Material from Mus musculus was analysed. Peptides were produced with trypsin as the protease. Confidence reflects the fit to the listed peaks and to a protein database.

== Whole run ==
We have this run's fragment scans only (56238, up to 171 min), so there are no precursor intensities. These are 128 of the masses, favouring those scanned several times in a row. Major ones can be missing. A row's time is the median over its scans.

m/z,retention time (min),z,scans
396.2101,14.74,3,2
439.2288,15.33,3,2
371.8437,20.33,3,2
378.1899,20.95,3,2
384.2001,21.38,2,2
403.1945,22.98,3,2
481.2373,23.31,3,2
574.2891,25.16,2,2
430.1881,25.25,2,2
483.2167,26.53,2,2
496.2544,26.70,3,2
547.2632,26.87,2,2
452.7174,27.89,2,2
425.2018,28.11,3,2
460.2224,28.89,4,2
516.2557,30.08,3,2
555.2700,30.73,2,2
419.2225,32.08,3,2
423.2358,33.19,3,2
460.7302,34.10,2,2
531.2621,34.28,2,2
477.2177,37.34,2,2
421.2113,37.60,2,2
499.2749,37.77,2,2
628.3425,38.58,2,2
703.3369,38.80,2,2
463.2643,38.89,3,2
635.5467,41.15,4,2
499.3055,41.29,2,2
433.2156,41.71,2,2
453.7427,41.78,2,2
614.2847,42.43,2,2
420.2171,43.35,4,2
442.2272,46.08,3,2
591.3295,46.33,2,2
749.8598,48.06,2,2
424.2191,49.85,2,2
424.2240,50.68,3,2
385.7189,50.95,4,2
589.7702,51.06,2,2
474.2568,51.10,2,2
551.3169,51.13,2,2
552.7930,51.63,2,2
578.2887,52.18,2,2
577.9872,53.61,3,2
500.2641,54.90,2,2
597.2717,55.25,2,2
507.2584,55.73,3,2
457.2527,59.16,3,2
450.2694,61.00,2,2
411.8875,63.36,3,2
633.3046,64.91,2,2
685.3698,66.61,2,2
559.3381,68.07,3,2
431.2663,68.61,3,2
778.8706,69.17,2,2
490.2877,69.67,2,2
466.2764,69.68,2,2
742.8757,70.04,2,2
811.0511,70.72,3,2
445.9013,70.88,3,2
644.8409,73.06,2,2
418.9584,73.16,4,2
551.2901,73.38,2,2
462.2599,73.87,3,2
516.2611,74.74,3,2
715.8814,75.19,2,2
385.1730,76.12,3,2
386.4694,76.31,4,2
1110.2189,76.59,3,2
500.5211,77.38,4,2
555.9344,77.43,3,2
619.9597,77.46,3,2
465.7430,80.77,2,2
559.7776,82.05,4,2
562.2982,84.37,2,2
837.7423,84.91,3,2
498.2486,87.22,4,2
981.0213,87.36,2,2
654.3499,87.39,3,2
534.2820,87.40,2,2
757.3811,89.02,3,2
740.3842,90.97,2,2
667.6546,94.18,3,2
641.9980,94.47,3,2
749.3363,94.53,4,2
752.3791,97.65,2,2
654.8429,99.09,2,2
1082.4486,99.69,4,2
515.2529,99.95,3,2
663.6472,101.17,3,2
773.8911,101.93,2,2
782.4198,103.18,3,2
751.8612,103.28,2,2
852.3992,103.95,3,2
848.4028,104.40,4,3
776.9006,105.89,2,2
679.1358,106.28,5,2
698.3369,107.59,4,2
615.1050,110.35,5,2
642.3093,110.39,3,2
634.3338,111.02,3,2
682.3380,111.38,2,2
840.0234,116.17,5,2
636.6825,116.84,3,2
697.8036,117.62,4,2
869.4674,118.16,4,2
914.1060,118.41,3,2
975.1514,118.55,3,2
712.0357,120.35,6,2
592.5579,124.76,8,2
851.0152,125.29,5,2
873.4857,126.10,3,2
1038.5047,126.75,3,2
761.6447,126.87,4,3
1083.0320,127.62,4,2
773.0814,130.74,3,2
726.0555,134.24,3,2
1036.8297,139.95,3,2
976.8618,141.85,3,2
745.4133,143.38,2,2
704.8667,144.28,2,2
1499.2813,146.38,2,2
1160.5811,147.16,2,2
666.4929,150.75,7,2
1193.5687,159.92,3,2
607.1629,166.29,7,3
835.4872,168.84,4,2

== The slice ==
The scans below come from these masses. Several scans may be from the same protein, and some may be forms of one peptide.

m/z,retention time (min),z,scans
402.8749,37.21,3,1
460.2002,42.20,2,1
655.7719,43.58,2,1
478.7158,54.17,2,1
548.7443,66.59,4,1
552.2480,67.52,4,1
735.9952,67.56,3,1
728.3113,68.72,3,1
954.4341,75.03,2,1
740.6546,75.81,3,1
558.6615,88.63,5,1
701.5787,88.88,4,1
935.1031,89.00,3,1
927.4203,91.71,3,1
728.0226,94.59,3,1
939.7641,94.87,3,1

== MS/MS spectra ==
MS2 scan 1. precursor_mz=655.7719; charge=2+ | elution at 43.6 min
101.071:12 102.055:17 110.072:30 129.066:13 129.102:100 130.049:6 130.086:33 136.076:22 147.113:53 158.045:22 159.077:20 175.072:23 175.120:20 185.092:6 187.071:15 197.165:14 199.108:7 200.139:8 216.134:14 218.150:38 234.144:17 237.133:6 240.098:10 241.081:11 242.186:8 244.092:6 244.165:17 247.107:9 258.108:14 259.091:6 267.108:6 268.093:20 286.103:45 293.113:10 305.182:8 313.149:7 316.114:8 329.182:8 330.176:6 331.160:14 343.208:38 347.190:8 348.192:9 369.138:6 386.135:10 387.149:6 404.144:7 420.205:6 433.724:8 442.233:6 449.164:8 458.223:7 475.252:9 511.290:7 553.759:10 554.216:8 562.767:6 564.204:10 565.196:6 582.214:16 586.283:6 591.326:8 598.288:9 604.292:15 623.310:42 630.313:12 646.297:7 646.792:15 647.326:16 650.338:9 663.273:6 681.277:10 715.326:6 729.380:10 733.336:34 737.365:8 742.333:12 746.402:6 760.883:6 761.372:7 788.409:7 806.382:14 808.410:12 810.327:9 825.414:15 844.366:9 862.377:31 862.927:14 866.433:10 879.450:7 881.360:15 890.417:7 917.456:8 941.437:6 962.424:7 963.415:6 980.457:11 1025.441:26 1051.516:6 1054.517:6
Proposed peptides:
1. (fo)-EQYEEEQEAK (highly likely)
Protein: Myosin-4 (Myh4, Q5SX39) (or a close relative)
Peaks accounted for:
147.113: y1
218.150: y2
347.190: y3
475.252: y4
604.292: y5
733.336: y6
862.377: y7
1025.441: y8
158.045: b1
286.103: b2
449.164: b3
129.102: y1-H2O
130.086: y1-NH3
200.139: y2-H2O
329.182: y3-H2O
458.223: y4-NH3
586.283: y5-H2O
715.326: y6-H2O
844.366: y7-H2O
268.093: b2-H2O
130.049: a1
258.108: a2
369.138: internal EEQ-H2O
387.149: internal EEQ
101.071: immonium Q
102.055: immonium E
136.076: immonium Y

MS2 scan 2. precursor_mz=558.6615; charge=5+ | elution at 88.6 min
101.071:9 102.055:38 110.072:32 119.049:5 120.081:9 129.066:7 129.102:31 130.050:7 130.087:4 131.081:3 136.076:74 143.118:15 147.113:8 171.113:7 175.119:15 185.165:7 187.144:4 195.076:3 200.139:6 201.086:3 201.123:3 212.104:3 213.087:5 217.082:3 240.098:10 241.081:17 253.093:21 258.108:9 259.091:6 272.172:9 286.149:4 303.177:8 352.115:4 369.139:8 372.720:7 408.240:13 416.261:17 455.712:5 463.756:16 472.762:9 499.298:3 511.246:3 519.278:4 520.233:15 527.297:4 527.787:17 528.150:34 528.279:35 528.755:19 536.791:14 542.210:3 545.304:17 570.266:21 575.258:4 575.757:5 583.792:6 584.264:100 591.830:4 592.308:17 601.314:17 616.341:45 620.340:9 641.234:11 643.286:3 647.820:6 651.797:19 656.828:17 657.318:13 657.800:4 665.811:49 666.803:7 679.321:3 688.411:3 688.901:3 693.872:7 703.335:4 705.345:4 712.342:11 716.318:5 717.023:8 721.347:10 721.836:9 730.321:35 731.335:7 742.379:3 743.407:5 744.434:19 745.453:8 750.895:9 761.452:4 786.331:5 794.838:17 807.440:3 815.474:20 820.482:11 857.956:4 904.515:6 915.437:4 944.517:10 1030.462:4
Proposed peptides:
1. HDC(cam)DLLREQYEEEQEAKAELQR (almost certain)
Protein: Myosin-4 (Myh4, Q5SX39) (or a close relative)
Peaks accounted for:
175.119: y1
303.177: y2
416.261: y3
545.304: y4
616.341: y5
744.434: y6
372.720: y6++
815.474: y7
408.240: y7++
944.517: y8
472.762: y8++
536.791: y9++
601.314: y10++
679.321: y16+++
717.023: y17+++
253.093: b2
528.150: b4
641.234: b5
455.712: b7++
520.233: b8++
584.264: b9++
730.321: b11++
794.838: b12++
286.149: y2-NH3
527.297: y4-H2O
528.279: y4-NH3
463.756: y8-H2O++
527.787: y9-H2O++
592.308: y10-H2O++
656.828: y11-H2O++
657.318: y11-NH3++
721.347: y12-H2O++
721.836: y12-NH3++
575.258: b9-H2O++
786.331: b12-NH3++
200.139: internal AK
201.086: internal EA
240.098: internal EQ-H2O
241.081: internal EE-H2O
258.108: internal EQ
259.091: internal EE
101.071: immonium Q
102.055: immonium E
110.072: immonium H
136.076: immonium Y
575.757: b9-H2O++ isotope

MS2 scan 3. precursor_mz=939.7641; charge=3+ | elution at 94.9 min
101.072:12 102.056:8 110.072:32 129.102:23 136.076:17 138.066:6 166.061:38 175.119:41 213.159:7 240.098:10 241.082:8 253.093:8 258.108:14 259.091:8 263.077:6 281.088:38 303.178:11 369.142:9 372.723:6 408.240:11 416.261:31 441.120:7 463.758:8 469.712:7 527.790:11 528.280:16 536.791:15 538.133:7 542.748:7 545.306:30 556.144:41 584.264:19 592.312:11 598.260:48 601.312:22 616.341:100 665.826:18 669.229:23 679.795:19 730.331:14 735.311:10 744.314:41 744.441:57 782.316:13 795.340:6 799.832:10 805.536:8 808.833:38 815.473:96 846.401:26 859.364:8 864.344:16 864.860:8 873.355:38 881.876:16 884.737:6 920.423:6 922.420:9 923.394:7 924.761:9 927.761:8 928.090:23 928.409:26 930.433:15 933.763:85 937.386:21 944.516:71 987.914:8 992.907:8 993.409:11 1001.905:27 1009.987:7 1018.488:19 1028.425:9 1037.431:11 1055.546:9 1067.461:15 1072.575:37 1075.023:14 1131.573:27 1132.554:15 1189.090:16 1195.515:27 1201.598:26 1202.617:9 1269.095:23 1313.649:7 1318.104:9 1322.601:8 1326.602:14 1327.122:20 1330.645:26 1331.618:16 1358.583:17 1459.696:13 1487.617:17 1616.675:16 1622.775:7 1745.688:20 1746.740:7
Relative to scan 2, the neutral mass is about 28.00 Da heavier. Shared peaks include scan 2's y5, y6, y6++, y7, y7++, y8, y9++ and y10++. Shifted by that mass, divided by the ion's charge: that scan's b2 to 281.088, b4 to 556.144, b5 to 669.229, b7++ to 469.712, b9++ to 598.260.
Proposed peptides:
1. (fo)-HDC(cam)DLLREQYEEEQEAKAELQR (highly likely)
Protein: Myosin-4 (Myh4, Q5SX39) (or a close relative)
Peaks accounted for:
175.119: y1
303.178: y2
416.261: y3
545.306: y4
616.341: y5
744.441: y6
372.723: y6++
815.473: y7
408.240: y7++
944.516: y8
1072.575: y9
536.791: y9++
1201.598: y10
601.312: y10++
1330.645: y11
665.826: y11++
1459.696: y12
1622.775: y13
1018.488: y16++
1075.023: y17++
1131.573: y18++
1189.090: y19++
1269.095: y20++
846.401: y20+++
1326.602: y21++
166.061: b1
281.088: b2
441.120: b3
556.144: b4
669.229: b5
782.316: b6
469.712: b7++
1067.461: b8
1195.515: b9
598.260: b9++
1358.583: b10
679.795: b10++
1487.617: b11
744.314: b11++
1616.675: b12
808.833: b12++
1745.688: b13
873.355: b13++
937.386: b14++
1001.905: b15++
1037.431: b16++
528.280: y4-NH3
463.758: y8-H2O++
1055.546: y9-NH3
527.790: y9-H2O++
592.312: y10-H2O++
1313.649: y11-NH3
1009.987: y16-NH3++
1318.104: y21-NH3++
263.077: b2-H2O
538.133: b4-H2O
735.311: b11-H2O++
799.832: b12-H2O++
864.344: b13-H2O++
992.907: b15-H2O++
993.409: b15-NH3++
1028.425: b16-H2O++
138.066: a1
253.093: a2
933.763: precursor-H2O+++
240.098: internal EQ-H2O
241.082: internal EE-H2O
258.108: internal EQ
259.091: internal EE
101.072: immonium Q
102.056: immonium E
110.072: immonium H
136.076: immonium Y

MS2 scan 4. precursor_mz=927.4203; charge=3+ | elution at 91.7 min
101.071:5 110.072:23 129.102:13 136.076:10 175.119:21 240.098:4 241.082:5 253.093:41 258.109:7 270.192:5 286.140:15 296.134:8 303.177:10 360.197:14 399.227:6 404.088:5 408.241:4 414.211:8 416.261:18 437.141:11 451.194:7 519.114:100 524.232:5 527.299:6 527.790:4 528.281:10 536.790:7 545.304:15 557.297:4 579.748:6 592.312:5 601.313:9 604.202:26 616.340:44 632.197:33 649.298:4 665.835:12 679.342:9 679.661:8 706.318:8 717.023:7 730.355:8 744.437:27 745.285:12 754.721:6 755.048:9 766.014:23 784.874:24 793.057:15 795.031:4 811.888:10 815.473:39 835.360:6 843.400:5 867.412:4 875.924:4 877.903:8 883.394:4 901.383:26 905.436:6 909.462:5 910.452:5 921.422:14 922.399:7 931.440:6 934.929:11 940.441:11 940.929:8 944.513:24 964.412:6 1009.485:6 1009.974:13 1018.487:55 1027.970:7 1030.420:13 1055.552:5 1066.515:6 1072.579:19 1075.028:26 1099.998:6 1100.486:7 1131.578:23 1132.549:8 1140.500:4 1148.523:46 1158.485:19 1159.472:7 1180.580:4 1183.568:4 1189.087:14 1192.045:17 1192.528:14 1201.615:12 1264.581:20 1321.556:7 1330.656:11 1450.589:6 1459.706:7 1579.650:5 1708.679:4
Relative to scan 2, the neutral mass is about 9.03 Da lighter. Shared peaks include that scan's y4, y5, y6, y7, y7++, y8, y9++ and y10++. Shifted by that mass, divided by the ion's charge: that scan's b4 to 519.114, b5 to 632.197, b7++ to 451.194, b9++ to 579.748.
Proposed peptides:
1. HDC(triox)DLLREQYEEEQEAKAELQR (highly likely)
Protein: Myosin-4 (Myh4, Q5SX39) (or a close relative)
Peaks accounted for:
175.119: y1
303.177: y2
416.261: y3
545.304: y4
616.340: y5
744.437: y6
815.473: y7
408.241: y7++
944.513: y8
1072.579: y9
536.790: y9++
1201.615: y10
601.313: y10++
1330.656: y11
665.835: y11++
1459.706: y12
730.355: y12++
811.888: y13++
875.924: y14++
940.441: y15++
1018.487: y16++
1075.028: y17++
1131.578: y18++
1189.087: y19++
793.057: y19+++
1264.581: y20++
253.093: b2
404.088: b3
519.114: b4
632.197: b5
745.285: b6
901.383: b7
451.194: b7++
1030.420: b8
1158.485: b9
579.748: b9++
1321.556: b10
1450.589: b11
1579.650: b12
1708.679: b13
527.299: y4-H2O
528.281: y4-NH3
1055.552: y9-NH3
527.790: y9-H2O++
592.312: y10-H2O++
867.412: y14-NH3++
931.440: y15-H2O++
1009.485: y16-H2O++
1009.974: y16-NH3++
1066.515: y17-NH3++
1180.580: y19-NH3++
604.202: a5
921.422: precursor-H2O+++
240.098: internal EQ-H2O
258.109: internal EQ
270.192: internal LR
414.211: internal REQ
101.071: immonium Q
110.072: immonium H
136.076: immonium Y

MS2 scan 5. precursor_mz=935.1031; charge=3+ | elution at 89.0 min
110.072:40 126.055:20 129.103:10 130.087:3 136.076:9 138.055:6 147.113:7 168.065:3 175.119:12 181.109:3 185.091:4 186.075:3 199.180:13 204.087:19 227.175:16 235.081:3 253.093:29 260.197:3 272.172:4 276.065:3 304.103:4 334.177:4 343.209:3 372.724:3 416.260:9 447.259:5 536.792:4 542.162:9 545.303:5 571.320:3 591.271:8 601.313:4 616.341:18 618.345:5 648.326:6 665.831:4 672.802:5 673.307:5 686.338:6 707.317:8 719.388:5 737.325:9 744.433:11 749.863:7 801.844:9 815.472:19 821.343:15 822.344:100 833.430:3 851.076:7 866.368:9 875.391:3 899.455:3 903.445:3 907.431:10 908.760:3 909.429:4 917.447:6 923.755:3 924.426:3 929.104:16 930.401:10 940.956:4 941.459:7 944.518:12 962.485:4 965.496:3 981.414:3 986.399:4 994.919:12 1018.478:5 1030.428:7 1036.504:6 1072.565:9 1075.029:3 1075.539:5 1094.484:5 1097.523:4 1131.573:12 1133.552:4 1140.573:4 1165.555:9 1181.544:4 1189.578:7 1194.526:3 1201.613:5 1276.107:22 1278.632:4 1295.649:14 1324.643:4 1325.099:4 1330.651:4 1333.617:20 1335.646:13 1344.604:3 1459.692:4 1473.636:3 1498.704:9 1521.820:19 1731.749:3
Proposed peptides: unknown

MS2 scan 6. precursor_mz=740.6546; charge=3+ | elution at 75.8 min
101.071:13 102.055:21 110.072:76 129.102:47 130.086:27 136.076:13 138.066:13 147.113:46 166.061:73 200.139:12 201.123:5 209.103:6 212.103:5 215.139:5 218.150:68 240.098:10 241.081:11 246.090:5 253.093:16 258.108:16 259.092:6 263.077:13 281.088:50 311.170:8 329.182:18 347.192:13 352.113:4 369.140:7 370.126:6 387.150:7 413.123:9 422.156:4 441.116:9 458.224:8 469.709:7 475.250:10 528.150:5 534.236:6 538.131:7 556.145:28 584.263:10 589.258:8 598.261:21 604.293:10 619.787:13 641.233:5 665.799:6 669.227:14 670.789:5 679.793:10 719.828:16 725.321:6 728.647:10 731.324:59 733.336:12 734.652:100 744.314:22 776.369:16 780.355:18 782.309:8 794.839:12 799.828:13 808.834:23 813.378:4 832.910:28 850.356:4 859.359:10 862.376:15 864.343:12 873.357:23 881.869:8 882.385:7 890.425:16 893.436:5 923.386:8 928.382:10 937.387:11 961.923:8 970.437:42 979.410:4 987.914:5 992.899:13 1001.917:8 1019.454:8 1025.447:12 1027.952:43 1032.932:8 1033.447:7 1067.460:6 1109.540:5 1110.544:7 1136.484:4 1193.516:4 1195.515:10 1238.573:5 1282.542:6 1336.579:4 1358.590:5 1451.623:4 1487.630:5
Against scan 3, the neutral mass is about 597.33 Da lighter. The peaks in common include that scan's b10, b10++, b11, b11++, b12++, b13++, b14++ and b15++. Shifted by that mass: that scan's y6 to 147.113 (y1 here), y7 to 218.150 (y2 here), y8 to 347.192 (y3 here), y9 to 475.250 (y4 here), y12 to 862.376 (y7 here).
Proposed peptides:
1. (fo)-HDC(cam)DLLREQYEEEQEAK (highly likely)
Protein: Myosin-4 (Myh4, Q5SX39) (or a close relative)
Peaks accounted for:
147.113: y1
218.150: y2
347.192: y3
475.250: y4
604.293: y5
733.336: y6
862.376: y7
1025.447: y8
1282.542: y10
719.828: y11++
776.369: y12++
832.910: y13++
890.425: y14++
970.437: y15++
1027.952: y16++
166.061: b1
281.088: b2
441.116: b3
556.145: b4
669.227: b5
782.309: b6
469.709: b7++
1067.460: b8
534.236: b8++
1195.515: b9
598.261: b9++
1358.590: b10
679.793: b10++
1487.630: b11
744.314: b11++
808.834: b12++
873.357: b13++
937.387: b14++
1001.917: b15++
129.102: y1-H2O
130.086: y1-NH3
200.139: y2-H2O
201.123: y2-NH3
329.182: y3-H2O
458.224: y4-NH3
1136.484: y9-NH3
961.923: y15-NH3++
263.077: b2-H2O
538.131: b4-H2O
589.258: b9-H2O++
670.789: b10-H2O++
799.828: b12-H2O++
864.343: b13-H2O++
928.382: b14-H2O++
992.899: b15-H2O++
138.066: a1
253.093: a2
413.123: a3
528.150: a4
641.233: a5
734.652: precursor-H2O+++
240.098: internal EQ-H2O
241.081: internal EE-H2O
258.108: internal EQ
259.092: internal EE
369.140: internal EEQ-H2O
387.150: internal EEQ
422.156: internal YEE
101.071: immonium Q
102.055: immonium E
110.072: immonium H
136.076: immonium Y

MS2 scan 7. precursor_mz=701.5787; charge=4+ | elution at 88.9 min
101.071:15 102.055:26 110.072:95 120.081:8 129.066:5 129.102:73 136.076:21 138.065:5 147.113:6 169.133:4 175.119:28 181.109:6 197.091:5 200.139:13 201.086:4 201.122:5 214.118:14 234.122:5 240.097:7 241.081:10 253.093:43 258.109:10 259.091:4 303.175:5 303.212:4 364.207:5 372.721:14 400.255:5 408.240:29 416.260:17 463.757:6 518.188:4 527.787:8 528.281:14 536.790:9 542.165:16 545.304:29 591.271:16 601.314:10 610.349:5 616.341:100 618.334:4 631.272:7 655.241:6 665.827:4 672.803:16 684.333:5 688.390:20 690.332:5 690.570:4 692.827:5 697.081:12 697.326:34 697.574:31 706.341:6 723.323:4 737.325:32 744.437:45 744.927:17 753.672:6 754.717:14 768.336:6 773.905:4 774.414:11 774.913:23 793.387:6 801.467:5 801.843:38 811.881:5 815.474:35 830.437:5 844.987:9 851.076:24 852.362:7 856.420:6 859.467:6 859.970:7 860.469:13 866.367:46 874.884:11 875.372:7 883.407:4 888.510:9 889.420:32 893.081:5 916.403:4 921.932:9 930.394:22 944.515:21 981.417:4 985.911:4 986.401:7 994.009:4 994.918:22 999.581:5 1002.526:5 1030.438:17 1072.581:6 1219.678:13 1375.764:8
Against scan 2, this peptide measures about 14.01 Da heavier. The peaks in common include scan 2's y5, y6, y6++, y7, y7++, y8, y9++ and y10++. Shifted by that mass, divided by the ion's charge: that scan's b4 to 542.165, b9++ to 591.271, b11++ to 737.325, b12++ to 801.843.
Proposed peptides:
1. HDC(pam)DLLREQYEEEQEAKAELQR (more likely than not)
Protein: Myosin-4 (Myh4, Q5SX39) (or a close relative), if the peptide is right
Peaks accounted for:
175.119: y1
303.175: y2
416.260: y3
545.304: y4
616.341: y5
744.437: y6
372.721: y6++
815.474: y7
408.240: y7++
944.515: y8
1072.581: y9
536.790: y9++
601.314: y10++
665.827: y11++
811.881: y13++
754.717: y18+++
851.076: y20+++
889.420: y21+++
253.093: b2
542.165: b4
768.336: b6
591.271: b9++
672.803: b10++
737.325: b11++
801.843: b12++
866.367: b13++
930.394: b14++
994.918: b15++
1030.438: b16++
753.672: b18+++
528.281: y4-NH3
364.207: y6-NH3++
463.757: y8-H2O++
527.787: y9-H2O++
985.911: b15-H2O++
986.401: b15-NH3++
697.081: precursor-H2O++++
697.326: precursor-NH3++++
200.139: internal AK
201.086: internal EA
240.097: internal EQ-H2O
241.081: internal EE-H2O
258.109: internal EQ
259.091: internal EE
518.188: internal DC(pam)DL
101.071: immonium Q
102.055: immonium E
110.072: immonium H
136.076: immonium Y
697.574: precursor-NH3++++ isotope

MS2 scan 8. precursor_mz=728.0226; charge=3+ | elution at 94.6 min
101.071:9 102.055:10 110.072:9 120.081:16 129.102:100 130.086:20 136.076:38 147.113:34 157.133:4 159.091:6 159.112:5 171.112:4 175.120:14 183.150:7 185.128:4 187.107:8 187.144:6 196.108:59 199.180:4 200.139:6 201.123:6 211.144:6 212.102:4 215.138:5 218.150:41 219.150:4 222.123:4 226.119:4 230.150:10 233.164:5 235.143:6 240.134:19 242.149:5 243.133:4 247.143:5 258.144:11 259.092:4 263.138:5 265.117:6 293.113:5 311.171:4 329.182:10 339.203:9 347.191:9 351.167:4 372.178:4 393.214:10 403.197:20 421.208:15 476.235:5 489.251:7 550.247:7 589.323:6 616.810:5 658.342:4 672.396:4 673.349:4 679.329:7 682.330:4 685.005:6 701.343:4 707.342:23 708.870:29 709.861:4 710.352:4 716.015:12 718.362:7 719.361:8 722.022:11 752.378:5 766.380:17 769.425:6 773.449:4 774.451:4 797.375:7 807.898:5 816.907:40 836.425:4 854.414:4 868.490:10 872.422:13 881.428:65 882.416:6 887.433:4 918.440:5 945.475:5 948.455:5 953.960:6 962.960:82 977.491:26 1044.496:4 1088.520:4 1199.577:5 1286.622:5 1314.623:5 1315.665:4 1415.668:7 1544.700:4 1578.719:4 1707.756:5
Proposed peptides:
1. (fo)-TKYETDAIQRTEELEEAK (about even)
2. TK(fo)YETDAIQRTEELEEAK (less likely)
3. T(fo)KYETDAIQRTEELEEAK (less likely)
Protein: Myosin-4 (Myh4, Q5SX39) (or a close relative)
Peaks accounted for (first sequence):
147.113: y1
218.150: y2
347.191: y3
476.235: y4
589.323: y5
718.362: y6
948.455: y8
616.810: y10++
673.349: y11++
708.870: y12++
766.380: y13++
816.907: y14++
881.428: y15++
962.960: y16++
685.005: y17+++
258.144: b2
421.208: b3
550.247: b4
797.375: b13++
918.440: b15++
129.102: y1-H2O
130.086: y1-NH3
200.139: y2-H2O
201.123: y2-NH3
329.182: y3-H2O
351.167: y6-NH3++
807.898: y14-H2O++
872.422: y15-H2O++
953.960: y16-H2O++
240.134: b2-H2O
403.197: b3-H2O
102.055: a1
230.150: a2
393.214: a3
722.022: precursor-H2O+++
157.133: internal AI-CO
185.128: internal AI
215.138: internal EL-CO
242.149: internal IQ
243.133: internal EL
259.092: internal EE
265.117: internal YE-CO
293.113: internal YE
372.178: internal EEL
101.071: immonium Q
136.076: immonium Y

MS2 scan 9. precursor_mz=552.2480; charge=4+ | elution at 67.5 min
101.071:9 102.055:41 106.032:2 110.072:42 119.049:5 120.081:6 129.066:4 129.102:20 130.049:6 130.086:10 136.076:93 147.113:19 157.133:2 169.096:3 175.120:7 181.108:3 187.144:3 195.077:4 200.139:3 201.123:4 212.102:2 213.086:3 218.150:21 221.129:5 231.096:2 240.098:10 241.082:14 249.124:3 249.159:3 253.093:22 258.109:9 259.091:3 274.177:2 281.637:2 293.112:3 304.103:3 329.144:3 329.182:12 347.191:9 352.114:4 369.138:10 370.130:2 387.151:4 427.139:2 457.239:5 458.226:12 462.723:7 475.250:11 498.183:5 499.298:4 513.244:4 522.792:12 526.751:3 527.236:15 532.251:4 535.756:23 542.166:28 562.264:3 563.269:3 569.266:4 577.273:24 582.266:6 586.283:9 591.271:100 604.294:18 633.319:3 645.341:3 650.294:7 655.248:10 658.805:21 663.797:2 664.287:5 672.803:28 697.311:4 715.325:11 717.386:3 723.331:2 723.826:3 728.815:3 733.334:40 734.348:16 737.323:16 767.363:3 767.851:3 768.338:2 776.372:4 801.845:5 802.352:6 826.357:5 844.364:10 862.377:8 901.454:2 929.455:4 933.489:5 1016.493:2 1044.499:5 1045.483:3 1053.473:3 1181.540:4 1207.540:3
Against scan 6, this peptide measures about 13.98 Da lighter. The peaks in common include scan 6's y1, y2, y3, y4, y5, y6, y7 and y12++. Moved by the same mass, divided by the ion's charge: that scan's b3 to 427.139, b4 to 542.166, b5 to 655.248, b6 to 768.338, b7++ to 462.723.
Proposed peptides:
1. HDC(pam)DLLREQYEEEQEAK (highly likely)
Protein: Myosin-4 (Myh4, Q5SX39) (or a close relative)
Peaks accounted for:
147.113: y1
218.150: y2
347.191: y3
475.250: y4
604.294: y5
733.334: y6
862.377: y7
776.372: y12++
253.093: b2
427.139: b3
542.166: b4
655.248: b5
768.338: b6
462.723: b7++
1053.473: b8
527.236: b8++
1181.540: b9
591.271: b9++
672.803: b10++
737.323: b11++
801.845: b12++
129.102: y1-H2O
130.086: y1-NH3
200.139: y2-H2O
201.123: y2-NH3
329.182: y3-H2O
457.239: y4-H2O
458.226: y4-NH3
586.283: y5-H2O
715.325: y6-H2O
844.364: y7-H2O
767.363: y12-H2O++
767.851: y12-NH3++
582.266: b9-H2O++
663.797: b10-H2O++
664.287: b10-NH3++
728.815: b11-NH3++
231.096: internal EE-CO
240.098: internal EQ-H2O
241.082: internal EE-H2O
258.109: internal EQ
259.091: internal EE
293.112: internal YE
329.144: internal QEA
369.138: internal EEQ-H2O
387.151: internal EEQ
577.273: internal REQY
101.071: immonium Q
102.055: immonium E
110.072: immonium H
136.076: immonium Y
802.352: b12++ isotope

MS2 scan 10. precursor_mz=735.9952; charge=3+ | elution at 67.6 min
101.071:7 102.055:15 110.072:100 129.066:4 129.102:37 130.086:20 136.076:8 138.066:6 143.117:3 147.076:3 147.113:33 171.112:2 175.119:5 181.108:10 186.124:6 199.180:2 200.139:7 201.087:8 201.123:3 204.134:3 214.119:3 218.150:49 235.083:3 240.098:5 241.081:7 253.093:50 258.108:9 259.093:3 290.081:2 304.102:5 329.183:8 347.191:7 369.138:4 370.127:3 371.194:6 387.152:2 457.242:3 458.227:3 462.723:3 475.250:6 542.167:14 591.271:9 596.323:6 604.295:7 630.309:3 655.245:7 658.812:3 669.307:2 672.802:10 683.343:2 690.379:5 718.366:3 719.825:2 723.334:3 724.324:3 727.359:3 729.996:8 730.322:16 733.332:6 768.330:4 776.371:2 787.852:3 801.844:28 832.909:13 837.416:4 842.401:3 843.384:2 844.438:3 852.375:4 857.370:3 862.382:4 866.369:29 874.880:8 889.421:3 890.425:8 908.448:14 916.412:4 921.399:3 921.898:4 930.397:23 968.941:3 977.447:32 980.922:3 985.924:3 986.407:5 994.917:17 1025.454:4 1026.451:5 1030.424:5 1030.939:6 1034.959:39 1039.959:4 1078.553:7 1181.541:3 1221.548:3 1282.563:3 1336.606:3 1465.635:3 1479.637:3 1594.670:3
The same neutral mass as scan 9, at another charge and at about the same time. The peaks in common include scan 9's y1, y2, y3, y4, y5, y6, y7 and y12++.
Proposed peptides:
1. HDC(pam)DLLREQYEEEQEAK (highly likely)
Protein: Myosin-4 (Myh4, Q5SX39) (or a close relative)
Peaks accounted for:
147.113: y1
218.150: y2
347.191: y3
475.250: y4
604.295: y5
733.332: y6
862.382: y7
1025.454: y8
719.825: y11++
776.371: y12++
832.909: y13++
890.425: y14++
977.447: y15++
1034.959: y16++
253.093: b2
542.167: b4
655.245: b5
768.330: b6
462.723: b7++
1181.541: b9
591.271: b9++
672.802: b10++
801.844: b12++
866.369: b13++
930.397: b14++
994.917: b15++
1030.424: b16++
129.102: y1-H2O
130.086: y1-NH3
200.139: y2-H2O
201.123: y2-NH3
329.183: y3-H2O
457.242: y4-H2O
458.227: y4-NH3
968.941: y15-NH3++
1026.451: y16-NH3++
235.083: b2-H2O
857.370: b13-H2O++
921.399: b14-H2O++
985.924: b15-H2O++
986.407: b15-NH3++
729.996: precursor-H2O+++
730.322: precursor-NH3+++
201.087: internal EA
240.098: internal EQ-H2O
241.081: internal EE-H2O
258.108: internal EQ
259.093: internal EE
290.081: internal DC(pam)
369.138: internal EEQ-H2O
387.152: internal EEQ
101.071: immonium Q
102.055: immonium E
110.072: immonium H
136.076: immonium Y
921.898: b14-H2O++ isotope

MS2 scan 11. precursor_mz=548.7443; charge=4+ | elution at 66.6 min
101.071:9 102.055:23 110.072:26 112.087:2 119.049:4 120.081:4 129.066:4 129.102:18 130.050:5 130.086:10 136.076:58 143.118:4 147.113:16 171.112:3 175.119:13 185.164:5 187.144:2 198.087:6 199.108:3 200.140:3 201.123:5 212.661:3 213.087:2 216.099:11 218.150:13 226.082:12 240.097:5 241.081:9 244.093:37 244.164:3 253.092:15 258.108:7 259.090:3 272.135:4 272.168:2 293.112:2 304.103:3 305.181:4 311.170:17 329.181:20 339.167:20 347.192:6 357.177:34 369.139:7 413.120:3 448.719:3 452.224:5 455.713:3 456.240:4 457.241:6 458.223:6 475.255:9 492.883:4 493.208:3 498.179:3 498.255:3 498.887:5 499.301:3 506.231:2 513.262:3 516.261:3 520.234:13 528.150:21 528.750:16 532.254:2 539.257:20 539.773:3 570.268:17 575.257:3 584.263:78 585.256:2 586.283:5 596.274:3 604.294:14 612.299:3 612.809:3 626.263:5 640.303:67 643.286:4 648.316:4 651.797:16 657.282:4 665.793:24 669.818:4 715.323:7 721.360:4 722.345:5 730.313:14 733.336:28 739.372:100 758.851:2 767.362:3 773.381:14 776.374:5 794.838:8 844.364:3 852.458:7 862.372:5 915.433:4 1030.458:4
Compared with scan 9, this peptide measures about 14.01 Da lighter. Shared peaks include that scan's y1, y2, y3, y4, y5, y6, y7 and y12++. Shifted by that mass, divided by the ion's charge: scan 9's b3 to 413.120, b4 to 528.150, b7++ to 455.713, b8++ to 520.234, b9++ to 584.263.
Proposed peptides:
1. HDC(cam)DLLREQYEEEQEAK (almost certain)
Protein: Myosin-4 (Myh4, Q5SX39) (or a close relative)
Peaks accounted for:
147.113: y1
218.150: y2
347.192: y3
475.255: y4
604.294: y5
733.336: y6
862.372: y7
776.374: y12++
253.092: b2
413.120: b3
528.150: b4
455.713: b7++
520.234: b8++
584.263: b9++
665.793: b10++
730.313: b11++
794.838: b12++
129.102: y1-H2O
130.086: y1-NH3
200.140: y2-H2O
201.123: y2-NH3
329.181: y3-H2O
457.241: y4-H2O
458.223: y4-NH3
586.283: y5-H2O
715.323: y6-H2O
844.364: y7-H2O
767.362: y12-H2O++
575.257: b9-H2O++
657.282: b10-NH3++
240.097: internal EQ-H2O
241.081: internal EE-H2O
258.108: internal EQ
259.090: internal EE
293.112: internal YE
101.071: immonium Q
102.055: immonium E
110.072: immonium H
112.087: immonium R-NH3
136.076: immonium Y

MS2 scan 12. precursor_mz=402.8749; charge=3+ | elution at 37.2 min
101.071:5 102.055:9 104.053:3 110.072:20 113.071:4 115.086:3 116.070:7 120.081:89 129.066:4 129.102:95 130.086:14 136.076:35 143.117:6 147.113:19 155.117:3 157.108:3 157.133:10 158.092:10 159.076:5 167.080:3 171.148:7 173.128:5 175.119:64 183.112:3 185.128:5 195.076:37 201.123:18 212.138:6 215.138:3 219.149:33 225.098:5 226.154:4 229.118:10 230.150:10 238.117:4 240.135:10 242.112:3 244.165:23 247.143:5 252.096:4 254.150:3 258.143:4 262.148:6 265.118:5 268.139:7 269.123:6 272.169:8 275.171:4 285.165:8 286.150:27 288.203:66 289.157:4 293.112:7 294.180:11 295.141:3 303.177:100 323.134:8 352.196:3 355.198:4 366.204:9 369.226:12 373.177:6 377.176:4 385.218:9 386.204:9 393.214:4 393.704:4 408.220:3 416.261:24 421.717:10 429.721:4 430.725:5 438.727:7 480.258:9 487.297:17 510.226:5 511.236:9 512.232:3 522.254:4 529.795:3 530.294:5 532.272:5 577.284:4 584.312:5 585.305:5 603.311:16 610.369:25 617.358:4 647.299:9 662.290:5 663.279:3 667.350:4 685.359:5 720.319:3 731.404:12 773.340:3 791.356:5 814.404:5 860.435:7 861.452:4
Proposed peptides:
1. TKYETD(-h2o)AIQR (highly likely)
2. TKYET(-h2o)DAIQR (less likely)
Protein: Myosin-4 (Myh4, Q5SX39) (or a close relative)
Peaks accounted for (first sequence):
175.119: y1
303.177: y2
416.261: y3
487.297: y4
584.312: y5
685.359: y6
814.404: y7
230.150: b2
393.214: b3
522.254: b4
720.319: b6
791.356: b7
157.108: y1-H2O
158.092: y1-NH3
285.165: y2-H2O
286.150: y2-NH3
667.350: y6-H2O
212.138: b2-H2O
773.340: b7-H2O
101.071: immonium Q
102.055: immonium E
136.076: immonium Y

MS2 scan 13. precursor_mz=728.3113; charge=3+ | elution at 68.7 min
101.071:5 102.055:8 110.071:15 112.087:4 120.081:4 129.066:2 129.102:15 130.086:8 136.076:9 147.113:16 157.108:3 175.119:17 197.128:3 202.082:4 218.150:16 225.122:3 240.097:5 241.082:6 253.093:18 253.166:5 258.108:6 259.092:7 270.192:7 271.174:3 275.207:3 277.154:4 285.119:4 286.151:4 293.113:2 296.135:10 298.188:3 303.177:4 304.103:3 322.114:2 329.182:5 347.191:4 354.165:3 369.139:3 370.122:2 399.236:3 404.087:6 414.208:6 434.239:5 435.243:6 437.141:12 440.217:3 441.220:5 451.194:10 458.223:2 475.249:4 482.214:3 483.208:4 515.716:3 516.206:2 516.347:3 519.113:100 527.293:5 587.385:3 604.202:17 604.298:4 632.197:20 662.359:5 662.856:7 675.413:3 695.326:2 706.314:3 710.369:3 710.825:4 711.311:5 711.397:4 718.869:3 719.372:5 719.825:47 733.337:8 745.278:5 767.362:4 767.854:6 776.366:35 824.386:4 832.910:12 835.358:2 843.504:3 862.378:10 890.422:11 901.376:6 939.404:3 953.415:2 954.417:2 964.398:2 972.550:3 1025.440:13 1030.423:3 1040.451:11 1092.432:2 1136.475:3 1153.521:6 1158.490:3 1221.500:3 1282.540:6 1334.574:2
Relative to scan 11, the neutral mass is about 9.04 Da lighter. Recurring here: that scan's y1, y2, y3, y4, y5, y6, y7 and y12++. Moved by the same mass, divided by the ion's charge: scan 11's b3 to 404.087, b4 to 519.113, b7++ to 451.194, b8++ to 515.716.
Proposed peptides:
1. HDC(triox)DLLREQYEEEQEAK (highly likely)
Protein: Myosin-4 (Myh4, Q5SX39) (or a close relative)
Peaks accounted for:
147.113: y1
218.150: y2
347.191: y3
475.249: y4
604.298: y5
733.337: y6
862.378: y7
1025.440: y8
1282.540: y10
719.825: y11++
776.366: y12++
832.910: y13++
890.422: y14++
253.093: b2
404.087: b3
519.113: b4
632.197: b5
745.278: b6
901.376: b7
451.194: b7++
1030.423: b8
515.716: b8++
1158.490: b9
129.102: y1-H2O
130.086: y1-NH3
329.182: y3-H2O
458.223: y4-NH3
1136.475: y9-NH3
710.825: y11-H2O++
711.311: y11-NH3++
767.362: y12-H2O++
767.854: y12-NH3++
604.202: a5
240.097: internal EQ-H2O
241.082: internal EE-H2O
258.108: internal EQ
259.092: internal EE
270.192: internal LR
286.151: internal RE
293.113: internal YE
399.236: internal LRE
414.208: internal REQ
527.293: internal LREQ
101.071: immonium Q
102.055: immonium E
110.071: immonium H
112.087: immonium R-NH3
136.076: immonium Y

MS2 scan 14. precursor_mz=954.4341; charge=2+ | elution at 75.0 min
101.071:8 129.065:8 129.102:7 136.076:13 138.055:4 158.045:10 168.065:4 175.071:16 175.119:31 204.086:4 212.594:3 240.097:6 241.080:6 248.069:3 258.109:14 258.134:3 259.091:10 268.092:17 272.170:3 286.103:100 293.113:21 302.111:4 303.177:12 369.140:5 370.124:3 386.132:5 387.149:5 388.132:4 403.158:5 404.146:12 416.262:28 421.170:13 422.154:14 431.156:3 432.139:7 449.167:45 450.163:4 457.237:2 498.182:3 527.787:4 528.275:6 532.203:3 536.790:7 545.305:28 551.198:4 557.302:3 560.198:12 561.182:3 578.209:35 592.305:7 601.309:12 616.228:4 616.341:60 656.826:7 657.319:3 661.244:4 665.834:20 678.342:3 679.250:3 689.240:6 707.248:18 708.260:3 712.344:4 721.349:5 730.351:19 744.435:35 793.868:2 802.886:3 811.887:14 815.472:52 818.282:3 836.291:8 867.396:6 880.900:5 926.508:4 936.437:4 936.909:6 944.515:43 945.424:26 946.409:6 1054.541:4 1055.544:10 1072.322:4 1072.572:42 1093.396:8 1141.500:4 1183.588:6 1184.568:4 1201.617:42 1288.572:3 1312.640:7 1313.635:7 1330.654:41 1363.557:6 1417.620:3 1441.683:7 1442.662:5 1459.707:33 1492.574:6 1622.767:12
Compared with scan 1, the neutral mass is about 597.32 Da heavier. Recurring here: scan 1's b1, b2 and b3. Moved by the same mass: that scan's y1 to 744.435 (y6 here), y2 to 815.472 (y7 here), y3 to 944.515 (y8 here), y4 to 1072.572 (y9 here), y5 to 1201.617 (y10 here).
Proposed peptides:
1. (fo)-EQYEEEQEAKAELQR (highly likely)
Protein: Myosin-4 (Myh4, Q5SX39) (or a close relative)
Peaks accounted for:
175.119: y1
303.177: y2
416.262: y3
545.305: y4
616.341: y5
744.435: y6
815.472: y7
944.515: y8
1072.572: y9
536.790: y9++
1201.617: y10
601.309: y10++
1330.654: y11
665.834: y11++
1459.707: y12
730.351: y12++
1622.767: y13
811.887: y13++
158.045: b1
286.103: b2
449.167: b3
578.209: b4
707.248: b5
836.291: b6
1093.396: b8
1363.557: b11
528.275: y4-NH3
926.508: y8-H2O
1055.544: y9-NH3
527.787: y9-H2O++
592.305: y10-H2O++
1312.640: y11-H2O
1313.635: y11-NH3
656.826: y11-H2O++
657.319: y11-NH3++
1441.683: y12-H2O
1442.662: y12-NH3
721.349: y12-H2O++
802.886: y13-H2O++
867.396: y14-NH3++
268.092: b2-H2O
431.156: b3-H2O
432.139: b3-NH3
560.198: b4-H2O
561.182: b4-NH3
689.240: b5-H2O
818.282: b6-H2O
258.109: a2
421.170: a3
945.424: precursor-H2O++
241.080: internal EE-H2O
259.091: internal EE
293.113: internal YE
369.140: internal EEQ-H2O
370.124: internal EEE-H2O
387.149: internal EEQ
388.132: internal EEE
404.146: internal YEE-H2O
422.154: internal YEE
457.237: internal QEAK
551.198: internal YEEE
101.071: immonium Q
136.076: immonium Y

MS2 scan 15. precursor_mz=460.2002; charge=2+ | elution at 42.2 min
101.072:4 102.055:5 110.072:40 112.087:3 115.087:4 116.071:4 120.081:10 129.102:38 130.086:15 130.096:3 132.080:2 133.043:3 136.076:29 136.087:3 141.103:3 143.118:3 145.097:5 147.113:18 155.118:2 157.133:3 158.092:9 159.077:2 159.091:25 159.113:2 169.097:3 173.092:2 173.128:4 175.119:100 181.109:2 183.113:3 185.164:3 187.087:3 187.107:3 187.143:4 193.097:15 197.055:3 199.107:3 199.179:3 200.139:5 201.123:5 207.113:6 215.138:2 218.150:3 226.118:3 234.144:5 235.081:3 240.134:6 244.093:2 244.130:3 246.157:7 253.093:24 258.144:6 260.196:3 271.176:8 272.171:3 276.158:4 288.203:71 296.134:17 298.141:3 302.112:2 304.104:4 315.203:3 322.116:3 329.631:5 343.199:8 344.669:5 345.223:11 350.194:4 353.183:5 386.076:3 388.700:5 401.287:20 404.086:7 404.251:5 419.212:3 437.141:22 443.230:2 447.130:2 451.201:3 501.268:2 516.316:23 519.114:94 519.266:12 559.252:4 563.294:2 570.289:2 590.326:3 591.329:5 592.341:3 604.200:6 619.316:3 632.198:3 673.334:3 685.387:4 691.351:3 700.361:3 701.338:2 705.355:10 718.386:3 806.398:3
Relative to scan 13, the neutral mass is about 1263.53 Da lighter. Recurring here: that scan's b2, b3, b4 and b5.
Proposed peptides:
1. HDC(triox)DLLR (highly likely)
Protein: Myosin-4 (Myh4, Q5SX39) (or a close relative)
Peaks accounted for:
175.119: y1
288.203: y2
401.287: y3
516.316: y4
253.093: b2
404.086: b3
519.114: b4
632.198: b5
158.092: y1-NH3
271.176: y2-NH3
235.081: b2-H2O
386.076: b3-H2O
604.200: a5
110.072: immonium H
112.087: immonium R-NH3

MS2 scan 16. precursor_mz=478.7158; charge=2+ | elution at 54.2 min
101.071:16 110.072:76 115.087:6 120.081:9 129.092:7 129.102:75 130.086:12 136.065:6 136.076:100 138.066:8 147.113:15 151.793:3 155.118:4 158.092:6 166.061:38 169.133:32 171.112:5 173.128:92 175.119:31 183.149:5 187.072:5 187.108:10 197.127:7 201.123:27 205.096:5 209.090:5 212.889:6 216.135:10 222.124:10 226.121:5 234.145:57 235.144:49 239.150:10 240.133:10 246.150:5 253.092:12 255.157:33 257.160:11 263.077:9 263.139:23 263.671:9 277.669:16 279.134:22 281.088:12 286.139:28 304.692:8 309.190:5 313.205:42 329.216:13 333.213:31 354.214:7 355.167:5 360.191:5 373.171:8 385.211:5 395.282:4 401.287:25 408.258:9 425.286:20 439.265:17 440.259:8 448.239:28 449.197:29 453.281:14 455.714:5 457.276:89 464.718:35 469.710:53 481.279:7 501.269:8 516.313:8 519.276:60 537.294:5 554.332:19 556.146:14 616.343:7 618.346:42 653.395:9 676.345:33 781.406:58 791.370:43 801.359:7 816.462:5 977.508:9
Compared with scan 6, this peptide measures about 1263.52 Da lighter. Recurring here: scan 6's b1, b2 and b4.
Proposed peptides:
1. (fo)-HDC(cam)DLLR (highly likely)
Protein: Myosin-4 (Myh4, Q5SX39) (or a close relative)
Peaks accounted for:
175.119: y1
401.287: y3
516.313: y4
676.345: y5
791.370: y6
166.061: b1
281.088: b2
556.146: b4
158.092: y1-NH3
263.077: b2-H2O
138.066: a1
253.092: a2
469.710: precursor-H2O++
110.072: immonium H

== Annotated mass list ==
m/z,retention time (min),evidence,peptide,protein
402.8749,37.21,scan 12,TKYETD(-h2o)AIQR (site uncertain),Myh4 (or a close relative)
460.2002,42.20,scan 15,HDC(triox)DLLR,Myh4 (or a close relative)
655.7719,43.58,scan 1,(fo)-EQYEEEQEAK,Myh4 (or a close relative)
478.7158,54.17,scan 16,(fo)-HDC(cam)DLLR,Myh4 (or a close relative)
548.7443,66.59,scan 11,HDC(cam)DLLREQYEEEQEAK,Myh4 (or a close relative)
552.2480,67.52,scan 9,HDC(pam)DLLREQYEEEQEAK,Myh4 (or a close relative)
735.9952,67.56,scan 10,HDC(pam)DLLREQYEEEQEAK,Myh4 (or a close relative)
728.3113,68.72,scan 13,HDC(triox)DLLREQYEEEQEAK,Myh4 (or a close relative)
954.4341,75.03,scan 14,(fo)-EQYEEEQEAKAELQR,Myh4 (or a close relative)
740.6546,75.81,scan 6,(fo)-HDC(cam)DLLREQYEEEQEAK,Myh4 (or a close relative)
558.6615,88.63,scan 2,HDC(cam)DLLREQYEEEQEAKAELQR,Myh4 (or a close relative)
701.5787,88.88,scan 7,HDC(pam)DLLREQYEEEQEAKAELQR (uncertain),"Myh4 (or a close relative), if the peptide is right"
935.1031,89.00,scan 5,not assigned,-
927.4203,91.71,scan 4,HDC(triox)DLLREQYEEEQEAKAELQR,Myh4 (or a close relative)
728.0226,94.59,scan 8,(fo)-TKYETDAIQRTEELEEAK (site uncertain),Myh4 (or a close relative)
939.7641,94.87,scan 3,(fo)-HDC(cam)DLLREQYEEEQEAKAELQR,Myh4 (or a close relative)

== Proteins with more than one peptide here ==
- Scans 1, 2, 3, 4, 6, 8, 9, 10, 11, 12, 13, 14, 15 and 16: 7 peptides of Myosin-4 (Myh4, Q5SX39). These scans cover residues 1342-1363 and 1377-1394 of its 1939 residues. Each could also come from a close relative. Scan 7 may belong here too.